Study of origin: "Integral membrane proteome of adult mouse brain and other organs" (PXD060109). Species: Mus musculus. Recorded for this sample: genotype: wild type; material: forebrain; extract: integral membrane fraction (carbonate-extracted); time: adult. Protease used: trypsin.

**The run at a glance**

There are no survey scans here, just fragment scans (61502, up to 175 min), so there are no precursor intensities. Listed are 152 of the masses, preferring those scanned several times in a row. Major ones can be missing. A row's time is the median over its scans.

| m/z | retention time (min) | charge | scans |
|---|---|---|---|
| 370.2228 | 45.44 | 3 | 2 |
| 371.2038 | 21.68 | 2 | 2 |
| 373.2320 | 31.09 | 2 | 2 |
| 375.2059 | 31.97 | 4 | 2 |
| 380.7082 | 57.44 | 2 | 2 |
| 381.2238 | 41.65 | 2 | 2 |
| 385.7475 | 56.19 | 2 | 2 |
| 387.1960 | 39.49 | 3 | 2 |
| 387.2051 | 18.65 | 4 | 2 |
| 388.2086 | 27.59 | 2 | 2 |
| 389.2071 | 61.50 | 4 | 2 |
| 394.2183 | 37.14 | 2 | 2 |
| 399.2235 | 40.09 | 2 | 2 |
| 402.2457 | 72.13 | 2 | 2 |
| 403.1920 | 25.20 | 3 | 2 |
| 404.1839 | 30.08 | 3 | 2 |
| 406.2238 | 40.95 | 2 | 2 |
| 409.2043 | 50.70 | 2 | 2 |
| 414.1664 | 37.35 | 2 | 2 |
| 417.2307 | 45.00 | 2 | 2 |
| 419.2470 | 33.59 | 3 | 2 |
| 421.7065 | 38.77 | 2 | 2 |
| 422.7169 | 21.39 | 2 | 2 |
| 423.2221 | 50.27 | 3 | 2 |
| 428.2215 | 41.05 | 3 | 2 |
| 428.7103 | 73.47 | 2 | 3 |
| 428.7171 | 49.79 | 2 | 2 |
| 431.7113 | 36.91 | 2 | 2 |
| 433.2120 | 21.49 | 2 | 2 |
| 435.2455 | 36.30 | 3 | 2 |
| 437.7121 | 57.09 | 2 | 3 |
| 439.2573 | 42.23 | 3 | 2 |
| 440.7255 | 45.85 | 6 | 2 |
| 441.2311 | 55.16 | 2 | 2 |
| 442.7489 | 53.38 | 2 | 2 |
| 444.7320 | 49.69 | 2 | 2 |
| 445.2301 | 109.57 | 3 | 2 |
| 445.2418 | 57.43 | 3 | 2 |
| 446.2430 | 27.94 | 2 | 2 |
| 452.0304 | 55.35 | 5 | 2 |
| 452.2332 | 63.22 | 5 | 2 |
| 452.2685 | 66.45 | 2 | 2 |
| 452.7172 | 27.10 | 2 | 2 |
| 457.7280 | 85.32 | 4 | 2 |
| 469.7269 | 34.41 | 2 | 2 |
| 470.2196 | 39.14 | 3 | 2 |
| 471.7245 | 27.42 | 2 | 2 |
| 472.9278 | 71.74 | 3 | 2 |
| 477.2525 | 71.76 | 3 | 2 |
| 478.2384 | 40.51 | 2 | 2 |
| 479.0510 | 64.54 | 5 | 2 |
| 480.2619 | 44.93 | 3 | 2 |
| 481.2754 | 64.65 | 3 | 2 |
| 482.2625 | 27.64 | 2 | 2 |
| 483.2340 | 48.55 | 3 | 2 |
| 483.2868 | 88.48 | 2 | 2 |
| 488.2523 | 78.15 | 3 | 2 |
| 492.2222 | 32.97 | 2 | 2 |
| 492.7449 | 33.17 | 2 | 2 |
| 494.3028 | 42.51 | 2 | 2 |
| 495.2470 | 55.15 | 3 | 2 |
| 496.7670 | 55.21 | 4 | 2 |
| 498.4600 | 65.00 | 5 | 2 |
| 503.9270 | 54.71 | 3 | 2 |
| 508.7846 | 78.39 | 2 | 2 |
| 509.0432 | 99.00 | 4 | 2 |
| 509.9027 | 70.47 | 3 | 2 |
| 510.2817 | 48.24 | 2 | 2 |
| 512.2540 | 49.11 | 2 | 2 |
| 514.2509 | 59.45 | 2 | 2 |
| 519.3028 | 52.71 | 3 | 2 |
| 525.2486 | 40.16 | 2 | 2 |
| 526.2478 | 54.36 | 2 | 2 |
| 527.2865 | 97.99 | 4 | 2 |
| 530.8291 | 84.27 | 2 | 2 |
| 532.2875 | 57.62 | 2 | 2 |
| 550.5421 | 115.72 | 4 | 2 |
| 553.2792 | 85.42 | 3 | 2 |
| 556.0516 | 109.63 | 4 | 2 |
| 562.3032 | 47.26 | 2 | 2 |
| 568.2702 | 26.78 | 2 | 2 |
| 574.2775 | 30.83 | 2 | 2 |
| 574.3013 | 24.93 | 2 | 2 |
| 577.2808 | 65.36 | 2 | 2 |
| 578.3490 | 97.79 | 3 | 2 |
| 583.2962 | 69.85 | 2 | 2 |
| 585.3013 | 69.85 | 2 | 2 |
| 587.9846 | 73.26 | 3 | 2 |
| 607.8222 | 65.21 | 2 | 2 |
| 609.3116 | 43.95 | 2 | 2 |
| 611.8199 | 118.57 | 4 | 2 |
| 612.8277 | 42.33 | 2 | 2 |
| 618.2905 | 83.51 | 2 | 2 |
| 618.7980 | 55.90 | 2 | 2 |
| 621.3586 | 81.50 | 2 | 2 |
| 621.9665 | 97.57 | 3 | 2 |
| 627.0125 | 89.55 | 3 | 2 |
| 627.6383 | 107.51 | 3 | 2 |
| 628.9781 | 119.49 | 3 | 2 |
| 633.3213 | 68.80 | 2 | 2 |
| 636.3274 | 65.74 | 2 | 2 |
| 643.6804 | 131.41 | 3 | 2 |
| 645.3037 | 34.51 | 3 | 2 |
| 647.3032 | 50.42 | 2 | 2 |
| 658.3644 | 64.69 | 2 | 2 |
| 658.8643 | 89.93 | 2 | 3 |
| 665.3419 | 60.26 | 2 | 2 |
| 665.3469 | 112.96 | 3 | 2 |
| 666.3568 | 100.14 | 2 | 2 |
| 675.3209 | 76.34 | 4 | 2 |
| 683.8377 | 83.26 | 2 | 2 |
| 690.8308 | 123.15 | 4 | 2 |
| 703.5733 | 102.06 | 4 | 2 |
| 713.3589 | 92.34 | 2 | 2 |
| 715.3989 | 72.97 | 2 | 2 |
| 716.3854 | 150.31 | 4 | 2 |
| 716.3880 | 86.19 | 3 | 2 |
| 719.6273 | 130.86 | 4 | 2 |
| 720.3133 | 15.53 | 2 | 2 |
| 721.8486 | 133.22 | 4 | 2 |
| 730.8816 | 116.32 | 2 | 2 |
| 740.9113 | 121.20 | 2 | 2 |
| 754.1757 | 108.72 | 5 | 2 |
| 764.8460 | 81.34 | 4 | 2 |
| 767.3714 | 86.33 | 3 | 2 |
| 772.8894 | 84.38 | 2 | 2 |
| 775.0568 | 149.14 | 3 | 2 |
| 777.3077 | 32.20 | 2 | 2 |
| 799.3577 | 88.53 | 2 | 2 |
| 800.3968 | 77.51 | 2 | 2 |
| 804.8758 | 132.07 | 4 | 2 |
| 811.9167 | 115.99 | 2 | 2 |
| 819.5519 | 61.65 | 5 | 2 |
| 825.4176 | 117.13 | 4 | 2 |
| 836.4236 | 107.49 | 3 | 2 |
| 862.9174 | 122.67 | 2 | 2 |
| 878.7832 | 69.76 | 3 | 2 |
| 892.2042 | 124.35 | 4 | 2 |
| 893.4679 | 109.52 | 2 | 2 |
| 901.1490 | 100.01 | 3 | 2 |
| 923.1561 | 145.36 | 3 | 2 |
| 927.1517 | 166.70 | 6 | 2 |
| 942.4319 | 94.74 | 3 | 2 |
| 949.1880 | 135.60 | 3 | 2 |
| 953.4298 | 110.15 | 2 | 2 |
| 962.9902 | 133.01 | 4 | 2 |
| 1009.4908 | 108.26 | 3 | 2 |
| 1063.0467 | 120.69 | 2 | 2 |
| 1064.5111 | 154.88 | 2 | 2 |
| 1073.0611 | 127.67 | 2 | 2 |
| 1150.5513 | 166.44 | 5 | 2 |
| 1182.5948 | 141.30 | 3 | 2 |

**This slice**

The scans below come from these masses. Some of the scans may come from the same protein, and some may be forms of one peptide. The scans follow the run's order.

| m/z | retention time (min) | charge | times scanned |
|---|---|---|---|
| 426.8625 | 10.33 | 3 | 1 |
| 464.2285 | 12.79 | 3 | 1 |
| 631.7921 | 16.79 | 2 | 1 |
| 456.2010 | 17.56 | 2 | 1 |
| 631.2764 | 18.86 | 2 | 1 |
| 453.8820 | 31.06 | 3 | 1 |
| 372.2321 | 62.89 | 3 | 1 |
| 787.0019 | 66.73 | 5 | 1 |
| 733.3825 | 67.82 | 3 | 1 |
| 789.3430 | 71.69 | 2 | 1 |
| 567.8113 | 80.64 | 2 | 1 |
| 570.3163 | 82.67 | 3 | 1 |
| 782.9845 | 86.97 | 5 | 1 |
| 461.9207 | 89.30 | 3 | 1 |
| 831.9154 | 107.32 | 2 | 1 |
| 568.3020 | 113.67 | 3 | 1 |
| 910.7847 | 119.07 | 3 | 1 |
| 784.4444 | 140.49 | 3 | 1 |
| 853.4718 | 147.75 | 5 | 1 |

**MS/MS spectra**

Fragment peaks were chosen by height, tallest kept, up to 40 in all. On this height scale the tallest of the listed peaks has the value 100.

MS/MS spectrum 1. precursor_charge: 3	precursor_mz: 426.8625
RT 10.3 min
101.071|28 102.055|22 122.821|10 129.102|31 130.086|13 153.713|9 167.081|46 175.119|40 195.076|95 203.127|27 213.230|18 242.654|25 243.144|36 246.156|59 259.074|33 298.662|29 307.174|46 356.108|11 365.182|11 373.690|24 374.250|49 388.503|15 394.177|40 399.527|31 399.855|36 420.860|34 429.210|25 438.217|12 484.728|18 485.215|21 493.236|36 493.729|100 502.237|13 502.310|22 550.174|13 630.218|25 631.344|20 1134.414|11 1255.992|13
Assignment: QM[Oxidation]QEDEQKAR
Certainty: confident
Source protein: Paralemmin-1 (Palm, Q9Z0P4)
Fragment assignments:
493.73	y8-17^2+
246.16	y2
374.25	y3
307.17	y5-18^2+
175.12	y1
493.24	y8-18^2+
243.14	y4-17^2+
420.86	precursor-18^3+
259.07	b2-17
101.07	a1
630.22	b5-18
429.21	y7-18^2+
373.69	y6^2+
502.31	y4
102.06	E immonium
631.34	y5
502.24	y8^2+
438.22	y7^2+
365.18	y6-17^2+

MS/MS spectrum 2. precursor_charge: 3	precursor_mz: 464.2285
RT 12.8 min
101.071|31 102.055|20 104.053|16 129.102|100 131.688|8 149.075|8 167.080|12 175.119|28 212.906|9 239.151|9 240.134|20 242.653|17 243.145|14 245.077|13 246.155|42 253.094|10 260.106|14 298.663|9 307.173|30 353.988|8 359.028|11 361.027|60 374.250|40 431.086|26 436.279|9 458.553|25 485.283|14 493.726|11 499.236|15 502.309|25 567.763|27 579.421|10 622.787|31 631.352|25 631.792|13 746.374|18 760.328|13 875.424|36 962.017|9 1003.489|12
Compared with scan 1, the neutral mass is about 112.10 Da heavier. The peaks in common include that scan's y1, y2, y3, y4 and y5.
Assignment: KQMQEDEQKAR
Certainty: confident
Source protein: Paralemmin-1 (Palm, Q9Z0P4)
Fragment assignments:
246.16	y2
374.25	y3
875.42	y7
622.79	y10-18^2+
101.07	Q immonium
307.17	y5-18^2+
175.12	y1
567.76	y9^2+
631.35	y5
458.55	precursor-17^3+
502.31	y4
102.06	E immonium
240.13	b2-17
746.37	y6
104.05	M immonium
499.24	b4-17
243.15	y4-17^2+
260.11	internal QM
485.28	y4-17
631.79	y10^2+
245.08	internal ED
760.33	b6
493.73	y8-17^2+
239.15	b2-18

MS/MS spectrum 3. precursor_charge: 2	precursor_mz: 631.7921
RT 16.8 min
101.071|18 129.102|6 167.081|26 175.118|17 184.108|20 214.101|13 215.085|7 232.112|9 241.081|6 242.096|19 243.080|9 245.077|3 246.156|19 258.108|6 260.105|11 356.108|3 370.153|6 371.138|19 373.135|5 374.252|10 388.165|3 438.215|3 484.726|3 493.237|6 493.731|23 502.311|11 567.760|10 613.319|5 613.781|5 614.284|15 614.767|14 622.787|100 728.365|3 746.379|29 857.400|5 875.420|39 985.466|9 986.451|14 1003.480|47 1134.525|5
Relative to scan 1, this peptide measures about 16.00 Da lighter. The peaks in common include that scan's y1, y2, y3, y4 and y7^2+.
Assignment: QMQEDEQKAR
Certainty: confident
Source protein: Paralemmin-1 (Palm, Q9Z0P4)
Fragment assignments:
622.79	precursor-18^2+
1003.48	y8
875.42	y7
746.38	y6
493.73	y8-17^2+
242.10	b2-18
371.14	b3-17
246.16	y2
101.07	a1
175.12	y1
986.45	y8-17
502.31	y4
260.11	b2
567.76	y9^2+
374.25	y3
243.08	b2-17
232.11	a2
985.47	y8-18
370.15	b3-18
258.11	internal QE
493.24	y8-18^2+
857.40	y7-18
373.14	internal QED
1134.53	y9
388.17	b3
438.22	y7^2+
245.08	internal ED
728.37	y6-18

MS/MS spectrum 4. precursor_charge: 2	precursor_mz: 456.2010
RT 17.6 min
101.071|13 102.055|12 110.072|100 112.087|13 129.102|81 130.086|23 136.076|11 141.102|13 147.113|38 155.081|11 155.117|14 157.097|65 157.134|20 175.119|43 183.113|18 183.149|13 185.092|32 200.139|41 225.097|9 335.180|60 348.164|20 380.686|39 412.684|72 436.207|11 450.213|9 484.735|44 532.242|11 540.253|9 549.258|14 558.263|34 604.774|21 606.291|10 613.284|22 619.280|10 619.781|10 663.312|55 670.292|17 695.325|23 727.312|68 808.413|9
Assignment: SPGGSTMM[Oxidation]K
Certainty: possible
Lower-ranked matches: SPGGSTM[Oxidation]MK [possible]
Too few site-determining ions to place the modification firmly.
Source protein: Paralemmin-1 (Palm, Q9Z0P4)
Fragment assignments, taking the likeliest candidate:
129.10	y1-18
412.68	y8^2+
727.31	y7
157.10	a2
663.31	y7-64
380.69	y8-64^2+
147.11	y1
185.09	b2
130.09	y1-17
670.29	y6
606.29	y6-64

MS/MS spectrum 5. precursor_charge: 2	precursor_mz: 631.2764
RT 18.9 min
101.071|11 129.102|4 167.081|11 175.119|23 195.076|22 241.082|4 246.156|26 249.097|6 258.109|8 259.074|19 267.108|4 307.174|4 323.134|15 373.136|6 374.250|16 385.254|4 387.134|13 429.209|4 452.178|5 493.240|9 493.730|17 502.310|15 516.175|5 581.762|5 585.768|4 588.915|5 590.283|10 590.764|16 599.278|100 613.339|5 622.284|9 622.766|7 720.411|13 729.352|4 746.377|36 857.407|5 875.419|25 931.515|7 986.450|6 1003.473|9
Relative to scan 1, the neutral mass is about 17.03 Da lighter. Shared peaks include scan 1's y1, y2, y3 and y4.
Assignment: [Gln->pyro-Glu]-QM[Oxidation]QEDEQKAR
Certainty: confident
Source protein: Paralemmin-1 (Palm, Q9Z0P4)
Fragment assignments:
599.28	precursor-64^2+
746.38	y6
246.16	y2
875.42	y7
175.12	y1
195.08	b2-64
259.07	b2
493.73	y8-17^2+
374.25	y3
323.13	b3-64
502.31	y4
387.13	b3
101.07	Q immonium
1003.47	y8
493.24	y8-18^2+
258.11	internal QE
622.77	precursor-17^2+
986.45	y8-17
373.14	internal QED
857.41	y7-18
516.18	b4
613.34	y5-18
452.18	b4-64
307.17	y5-18^2+
729.35	y6-17
429.21	y7-18^2+

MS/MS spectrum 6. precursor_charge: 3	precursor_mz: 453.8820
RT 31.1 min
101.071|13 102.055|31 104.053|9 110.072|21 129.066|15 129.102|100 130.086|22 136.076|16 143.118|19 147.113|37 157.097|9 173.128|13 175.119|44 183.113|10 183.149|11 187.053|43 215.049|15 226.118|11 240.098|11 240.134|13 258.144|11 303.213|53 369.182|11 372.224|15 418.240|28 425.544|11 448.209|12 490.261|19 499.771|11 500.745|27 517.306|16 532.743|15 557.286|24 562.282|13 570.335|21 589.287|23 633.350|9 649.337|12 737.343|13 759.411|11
Assignment: C[Pyro-carbamidomethyl]AEEKNQVDKR
Certainty: likely
Source protein: Excitatory amino acid transporter 3 (Slc1a1, P51906), if the peptide is right
Fragment assignments:
303.21	y2
175.12	y1
187.05	a2
102.06	E immonium
418.24	y3
517.31	y4
215.05	b2
101.07	Q immonium
448.21	precursor-17^3+
759.41	y6
499.77	y8-18^2+

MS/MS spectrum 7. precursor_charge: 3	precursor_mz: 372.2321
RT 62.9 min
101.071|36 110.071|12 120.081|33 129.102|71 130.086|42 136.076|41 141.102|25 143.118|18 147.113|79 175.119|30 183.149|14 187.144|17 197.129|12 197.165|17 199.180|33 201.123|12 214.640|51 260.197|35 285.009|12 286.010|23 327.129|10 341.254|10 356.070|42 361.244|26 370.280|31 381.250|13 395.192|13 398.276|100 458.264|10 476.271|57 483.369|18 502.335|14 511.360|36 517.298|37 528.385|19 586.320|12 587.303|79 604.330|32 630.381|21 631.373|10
Assignment: KVLGLQDTIK
Certainty: confident
Source protein: Paralemmin-1 (Palm, Q9Z0P4)
Fragment assignments:
398.28	b4
147.11	y1
587.30	y5-17
129.10	y1-18
476.27	y4
130.09	y1-17
101.07	Q immonium
511.36	b5
260.20	y2
604.33	y5
370.28	a4
361.24	y3
381.25	b4-17
586.32	y5-18
341.25	b3
458.26	y4-18

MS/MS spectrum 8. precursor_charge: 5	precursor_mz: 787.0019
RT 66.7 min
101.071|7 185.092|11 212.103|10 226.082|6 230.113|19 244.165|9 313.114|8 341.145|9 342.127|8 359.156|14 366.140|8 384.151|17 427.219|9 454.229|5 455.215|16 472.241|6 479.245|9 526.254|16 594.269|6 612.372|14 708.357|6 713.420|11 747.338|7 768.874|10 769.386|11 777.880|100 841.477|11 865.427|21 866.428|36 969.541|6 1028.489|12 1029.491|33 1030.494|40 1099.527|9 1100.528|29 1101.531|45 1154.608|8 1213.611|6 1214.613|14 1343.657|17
Assignment: ENSAAPSPGRPQSASPAKEEQKSETLVNAQQTPLGTPK
Certainty: possible
Source protein: Paralemmin-1 (Palm, Q9Z0P4), if the peptide is right
Fragment assignments:
384.15	b4-18
612.37	y6
713.42	y7
841.48	y8
244.17	y2
313.11	b3-18
1154.61	y11
101.07	Q immonium
969.54	y9
226.08	b2-18

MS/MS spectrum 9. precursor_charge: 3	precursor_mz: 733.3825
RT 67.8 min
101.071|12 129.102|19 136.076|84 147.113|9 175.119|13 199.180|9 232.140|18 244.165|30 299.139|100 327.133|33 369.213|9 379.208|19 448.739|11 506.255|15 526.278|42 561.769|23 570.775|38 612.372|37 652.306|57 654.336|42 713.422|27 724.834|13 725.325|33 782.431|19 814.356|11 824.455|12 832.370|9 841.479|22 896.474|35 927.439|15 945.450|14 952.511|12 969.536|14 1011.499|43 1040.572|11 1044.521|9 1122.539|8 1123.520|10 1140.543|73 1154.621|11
Assignment: EEQKSETLVNAQQTPLGTPK
Certainty: confident
Source protein: Paralemmin-1 (Palm, Q9Z0P4)
Fragment assignments:
1140.54	b10-18
570.78	b10-18^2+
612.37	y6
244.17	y2
713.42	y7
841.48	y8
129.10	y1-18
927.44	b8-18
969.54	y9
945.45	b8
101.07	Q immonium
824.46	y8-17
952.51	y9-17
1154.62	y11
1040.57	y10
814.36	b7-18
369.21	internal TPLG
1044.52	b9
147.11	y1
832.37	b7
Further peaks fit a co-eluting peptide: YYEDNKQFFGR [z=2] - y1 175.12, y2 232.14, b2 327.13, y3 379.21, y4 526.28, y5 654.34, y6 782.43, y7 896.47, y8 1011.50

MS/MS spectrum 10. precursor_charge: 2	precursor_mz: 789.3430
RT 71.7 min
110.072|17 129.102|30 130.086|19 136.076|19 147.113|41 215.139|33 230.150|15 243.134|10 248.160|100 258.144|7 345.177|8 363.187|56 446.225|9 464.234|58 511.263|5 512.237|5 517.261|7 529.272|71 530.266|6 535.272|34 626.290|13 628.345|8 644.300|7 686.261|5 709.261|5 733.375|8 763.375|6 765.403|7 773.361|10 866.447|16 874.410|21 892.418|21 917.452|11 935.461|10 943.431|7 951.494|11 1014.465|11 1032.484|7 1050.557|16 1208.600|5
Assignment: no peptide assigned
A peptide near this m/z would explain some peaks: IGSLDNITHVPGGGNK [z=2] - y1 147.11, b3 258.14, y6 529.27, y7 628.35, y8 765.40, y9 866.45, b9 951.49, b10 1050.56, y12 1208.60

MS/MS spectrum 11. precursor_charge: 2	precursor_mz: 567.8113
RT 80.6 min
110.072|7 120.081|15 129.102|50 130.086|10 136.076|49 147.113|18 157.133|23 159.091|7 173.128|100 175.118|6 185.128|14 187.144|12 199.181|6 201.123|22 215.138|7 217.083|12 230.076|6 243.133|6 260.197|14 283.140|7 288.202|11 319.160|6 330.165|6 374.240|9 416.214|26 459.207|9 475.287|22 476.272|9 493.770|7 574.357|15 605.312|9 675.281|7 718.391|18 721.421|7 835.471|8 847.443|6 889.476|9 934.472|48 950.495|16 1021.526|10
Assignment: LADNFVTNIK
Certainty: confident
Source protein: Leucine-rich repeat and fibronectin type-III domain-containing protein 5 (Lrfn5, Q8BXA0)
Fragment assignments:
129.10	y1-18
157.13	a2
475.29	y4
147.11	y1
950.50	y8
574.36	y5
120.08	F immonium
260.20	y2
185.13	b2
130.09	y1-17
1021.53	y9
374.24	y3
835.47	y7
721.42	y6
Further peaks fit a co-eluting peptide: SLSELETDIK [z=2] - b2 201.12, y4 476.27, y5 605.31, y7 847.44, y8 934.47

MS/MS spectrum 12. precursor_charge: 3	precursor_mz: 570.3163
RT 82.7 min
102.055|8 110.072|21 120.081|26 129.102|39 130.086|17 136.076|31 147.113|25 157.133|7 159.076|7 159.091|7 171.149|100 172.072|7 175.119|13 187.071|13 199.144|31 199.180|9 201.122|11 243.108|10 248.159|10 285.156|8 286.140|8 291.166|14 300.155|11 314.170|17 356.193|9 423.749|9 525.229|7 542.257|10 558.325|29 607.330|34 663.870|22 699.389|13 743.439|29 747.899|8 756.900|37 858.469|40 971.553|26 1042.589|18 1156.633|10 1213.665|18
Assignment: RIAEMGRPILGEHTK with an M+1 precursor
Certainty: unlikely
Lower-ranked matches: KGLSTAEINAVEAIHR [unlikely]
The fragments do not clearly separate these candidates.
Fragment assignments, taking the likeliest candidate:
129.10	y1-18
147.11	y1
110.07	H immonium
130.09	y1-17
248.16	y2
286.14	y5^2+
102.06	E immonium

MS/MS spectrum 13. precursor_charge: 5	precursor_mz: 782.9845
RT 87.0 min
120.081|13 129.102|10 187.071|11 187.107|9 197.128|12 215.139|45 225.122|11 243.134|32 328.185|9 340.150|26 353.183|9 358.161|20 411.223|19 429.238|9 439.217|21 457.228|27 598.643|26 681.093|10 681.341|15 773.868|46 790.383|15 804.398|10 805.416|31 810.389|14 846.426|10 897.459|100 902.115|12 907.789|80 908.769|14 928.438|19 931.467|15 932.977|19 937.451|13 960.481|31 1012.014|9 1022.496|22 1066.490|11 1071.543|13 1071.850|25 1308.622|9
Assignment: EIDVLEFGESAPAASKEN[Deamidated]SAAPSPGRPQSASPAKEEQK
Certainty: likely
Source protein: Paralemmin-1 (Palm, Q9Z0P4), if the peptide is right
Fragment assignments:
897.46	y17^2+
907.79	y27^3+
215.14	a2
243.13	b2
805.42	y15^2+
960.48	y29^3+
457.23	b4
598.64	y17^3+
340.15	b3-18
1022.50	y31^3+
439.22	b4-18
358.16	b3
932.98	y18^2+
931.47	y28^3+
681.34	b6-18
120.08	F immonium
187.07	internal GE
225.12	b2-18
129.10	y1-18
846.43	b7
353.18	internal APSP
328.19	internal IDV
1012.01	y20^2+

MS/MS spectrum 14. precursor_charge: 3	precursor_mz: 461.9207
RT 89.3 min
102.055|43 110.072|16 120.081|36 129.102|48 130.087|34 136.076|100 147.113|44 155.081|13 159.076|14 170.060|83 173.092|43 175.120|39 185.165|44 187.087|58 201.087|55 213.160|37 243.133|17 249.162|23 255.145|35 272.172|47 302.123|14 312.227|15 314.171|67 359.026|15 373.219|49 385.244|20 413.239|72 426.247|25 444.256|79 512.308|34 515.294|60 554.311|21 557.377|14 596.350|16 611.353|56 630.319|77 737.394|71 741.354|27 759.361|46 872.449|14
Assignment: AELVVIEDAATPR
Certainty: confident
Source protein: Paralemmin-1 (Palm, Q9Z0P4)
Fragment assignments:
444.26	y4
630.32	y6
413.24	b4
314.17	b3
515.29	y5
201.09	b2
373.22	y3
272.17	y2
759.36	y7
185.17	internal LV-28
102.06	E immonium
173.09	a2
175.12	y1
213.16	internal LV
255.15	y2-17
512.31	b5
741.35	y7-18
426.25	y4-18
385.24	a4
243.13	internal EL
312.23	internal LVV
872.45	y8

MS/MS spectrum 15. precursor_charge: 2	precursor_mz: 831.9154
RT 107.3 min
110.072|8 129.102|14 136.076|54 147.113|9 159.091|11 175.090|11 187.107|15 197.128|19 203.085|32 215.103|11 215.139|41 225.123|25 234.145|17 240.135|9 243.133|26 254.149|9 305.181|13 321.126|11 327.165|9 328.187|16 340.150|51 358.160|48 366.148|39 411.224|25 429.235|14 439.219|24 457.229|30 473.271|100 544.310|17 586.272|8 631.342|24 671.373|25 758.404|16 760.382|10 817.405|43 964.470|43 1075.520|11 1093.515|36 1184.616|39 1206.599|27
Assignment: EIDVLEFGESAPAASK
Certainty: confident
Source protein: Paralemmin-1 (Palm, Q9Z0P4)
Fragment assignments:
473.27	y5
340.15	b3-18
358.16	b3
964.47	y10
817.41	y9
215.14	a2
1093.52	y11
457.23	b4
1206.60	y12
243.13	b2
225.12	b2-18
439.22	b4-18
631.34	y7
544.31	y6
234.15	y2
328.19	internal IDV
187.11	internal DV-28
129.10	y1-18
429.24	a4
305.18	y3
215.10	internal DV
760.38	y8
240.14	internal APA
327.17	internal SAPA
147.11	y1

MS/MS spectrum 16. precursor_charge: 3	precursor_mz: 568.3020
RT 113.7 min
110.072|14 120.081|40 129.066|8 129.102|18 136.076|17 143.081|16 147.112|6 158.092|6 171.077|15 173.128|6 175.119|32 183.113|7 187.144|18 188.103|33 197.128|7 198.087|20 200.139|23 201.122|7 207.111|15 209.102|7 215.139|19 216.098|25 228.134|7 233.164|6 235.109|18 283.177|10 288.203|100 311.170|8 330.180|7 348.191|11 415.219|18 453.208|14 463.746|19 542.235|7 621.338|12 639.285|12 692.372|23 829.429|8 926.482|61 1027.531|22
Assignment: NTISFITPHAFADLR
Certainty: confident
Source protein: Leucine-rich repeat and fibronectin type-III domain-containing protein 5 (Lrfn5, Q8BXA0)
Fragment assignments:
288.20	y2
926.48	y8
120.08	F immonium
188.10	a2
175.12	y1
216.10	b2
692.37	y6
1027.53	y9
198.09	b2-18
463.75	y8^2+
215.14	internal TI
187.14	internal TI-28
235.11	internal SF
415.22	y7^2+
207.11	internal SF-28
110.07	H immonium
639.29	internal PHAFAD
621.34	y5
348.19	internal ISF
311.17	y5^2+
829.43	y7
183.11	internal IS-18
209.10	internal HA
330.18	internal ISF-18
201.12	internal IS
197.13	internal TI-18
158.09	y1-17
173.13	internal IS-28

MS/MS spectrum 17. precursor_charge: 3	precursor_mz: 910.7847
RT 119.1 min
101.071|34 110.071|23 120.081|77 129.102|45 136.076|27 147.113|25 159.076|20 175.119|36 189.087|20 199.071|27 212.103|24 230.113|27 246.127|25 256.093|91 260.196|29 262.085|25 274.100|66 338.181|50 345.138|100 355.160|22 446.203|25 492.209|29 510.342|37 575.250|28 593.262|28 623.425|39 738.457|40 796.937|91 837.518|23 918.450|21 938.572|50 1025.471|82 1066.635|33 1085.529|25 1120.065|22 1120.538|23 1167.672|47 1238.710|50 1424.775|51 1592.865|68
Assignment: DTGAFTC[Carbamidomethyl]IASNPAGEATQTVDLHIIK
Certainty: confident
Source protein: Leucine-rich repeat and fibronectin type-III domain-containing protein 5 (Lrfn5, Q8BXA0)
Fragment assignments:
345.14	b4
796.94	y15^2+
256.09	b3-18
120.08	F immonium
1592.87	y15
274.10	b3
1424.78	y13
1238.71	y11
938.57	y8
1167.67	y10
129.10	y1-18
738.46	y6
623.43	y5
510.34	y4
101.07	Q immonium
1066.64	y9
492.21	b5
260.20	y2
575.25	b6-18
593.26	b6
199.07	b2-18
230.11	internal TQ
262.09	internal TC[Carbamidomethyl]
147.11	y1
212.10	internal NP
837.52	y7
110.07	H immonium
1120.07	y21^2+
355.16	internal PAGE
189.09	a2
159.08	internal TG

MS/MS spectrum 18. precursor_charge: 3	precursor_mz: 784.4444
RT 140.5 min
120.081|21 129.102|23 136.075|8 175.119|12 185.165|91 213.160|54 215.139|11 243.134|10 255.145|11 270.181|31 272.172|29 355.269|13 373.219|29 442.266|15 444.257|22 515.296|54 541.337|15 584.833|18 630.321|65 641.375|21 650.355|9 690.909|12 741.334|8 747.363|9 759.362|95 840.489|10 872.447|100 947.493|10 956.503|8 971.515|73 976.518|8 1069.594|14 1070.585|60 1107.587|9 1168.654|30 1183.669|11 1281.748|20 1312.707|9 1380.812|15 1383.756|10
Relative to scan 14, this peptide measures about 967.57 Da heavier. Recurring here: that scan's y1, y2, y3, y4, y5, y6, y7 and y8. Moved by the same mass: scan 14's b2 to 1168.65 (b11 here), b3 to 1281.75 (b12 here), b4 to 1380.81 (b13 here).
Assignment: VLGLQDTIKAELVVIEDAATPR
Certainty: confident
Source protein: Paralemmin-1 (Palm, Q9Z0P4)
Fragment assignments:
872.45	y8
759.36	y7
185.17	a2
971.52	y9
630.32	y6
1070.59	y10
213.16	b2
515.30	y5
270.18	b3
1168.65	b11
373.22	y3
272.17	y2
444.26	y4
641.38	b12^2+
1281.75	b12
584.83	b11^2+
442.27	internal IKAE
1380.81	b13
175.12	y1
690.91	b13^2+
1183.67	y11
215.14	internal TI
255.15	y2-17
1383.76	y13
840.49	b8
243.13	internal EL
1312.71	y12
976.52	y18-17^2+

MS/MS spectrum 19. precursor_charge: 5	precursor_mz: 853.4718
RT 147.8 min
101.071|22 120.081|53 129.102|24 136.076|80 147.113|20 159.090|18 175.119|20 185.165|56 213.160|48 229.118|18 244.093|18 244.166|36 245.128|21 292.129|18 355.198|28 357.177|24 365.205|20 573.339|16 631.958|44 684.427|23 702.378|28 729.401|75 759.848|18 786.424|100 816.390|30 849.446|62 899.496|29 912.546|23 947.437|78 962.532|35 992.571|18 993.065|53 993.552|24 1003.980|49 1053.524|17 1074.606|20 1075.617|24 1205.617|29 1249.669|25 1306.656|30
Assignment: VLLDNLDKLQALANALLEKEVINYEDIEALIGPPPHGPK
Certainty: possible
Source protein: Mitochondrial inner membrane m-AAA protease component paraplegin (Spg7, Q3ULF4), if the peptide is right
Fragment assignments:
786.42	y8
136.08	Y immonium
729.40	y7
185.17	a2
213.16	b2
244.17	y2
899.50	y9
129.10	y1-18
101.07	Q immonium
147.11	y1
365.21	y7^2+
Further peaks fit a co-eluting peptide: LHDSISEEGHHYLIFDLVTGGELFEDIVAR [z=4] - y1 175.12, y5 573.34, y6 702.38, y7 849.45, y8 962.53, y11 1205.62, y12 1306.66

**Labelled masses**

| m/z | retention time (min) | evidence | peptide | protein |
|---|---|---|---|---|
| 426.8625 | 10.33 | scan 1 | QM[Oxidation]QEDEQKAR | Palm |
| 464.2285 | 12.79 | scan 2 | KQMQEDEQKAR | Palm |
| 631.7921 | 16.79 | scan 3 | QMQEDEQKAR | Palm |
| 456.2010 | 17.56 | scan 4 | SPGGSTMM[Oxidation]K (site uncertain) | Palm |
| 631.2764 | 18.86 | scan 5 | [Gln->pyro-Glu]-QM[Oxidation]QEDEQKAR | Palm |
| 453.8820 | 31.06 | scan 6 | C[Pyro-carbamidomethyl]AEEKNQVDKR (uncertain) | Slc1a1, if the peptide is right |
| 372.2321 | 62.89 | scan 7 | KVLGLQDTIK | Palm |
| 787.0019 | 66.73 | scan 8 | ENSAAPSPGRPQSASPAKEEQKSETLVNAQQTPLGTPK (uncertain) | Palm, if the peptide is right |
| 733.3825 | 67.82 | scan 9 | EEQKSETLVNAQQTPLGTPK | Palm |
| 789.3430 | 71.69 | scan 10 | no label | - |
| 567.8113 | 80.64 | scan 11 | LADNFVTNIK | Lrfn5 |
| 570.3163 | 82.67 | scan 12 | RIAEMGRPILGEHTK with an M+1 precursor (only a guess) | - |
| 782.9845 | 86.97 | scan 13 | EIDVLEFGESAPAASKEN[Deamidated]SAAPSPGRPQSASPAKEEQK (uncertain) | Palm, if the peptide is right |
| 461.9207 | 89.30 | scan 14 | AELVVIEDAATPR | Palm |
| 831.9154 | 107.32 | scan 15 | EIDVLEFGESAPAASK | Palm |
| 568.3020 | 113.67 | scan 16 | NTISFITPHAFADLR | Lrfn5 |
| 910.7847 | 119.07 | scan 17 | DTGAFTC[Carbamidomethyl]IASNPAGEATQTVDLHIIK | Lrfn5 |
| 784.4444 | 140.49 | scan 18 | VLGLQDTIKAELVVIEDAATPR | Palm |
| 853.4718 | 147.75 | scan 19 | VLLDNLDKLQALANALLEKEVINYEDIEALIGPPPHGPK (uncertain) | Spg7, if the peptide is right |

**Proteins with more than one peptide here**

- Scans 1, 2, 3, 4, 5, 7, 9, 14, 15 and 18: 8 peptides of Paralemmin-1 (Palm, Q9Z0P4). These scans cover residues 72-82, 94-109, 128-147, 157-165 and 315-337 of its 383 residues. Scans 8 and 13 may belong here too.
- Scans 11, 16 and 17: 3 peptides of Leucine-rich repeat and fibronectin type-III domain-containing protein 5 (Lrfn5, Q8BXA0). These scans cover residues 58-67, 85-99 and 351-376 of its 719 residues.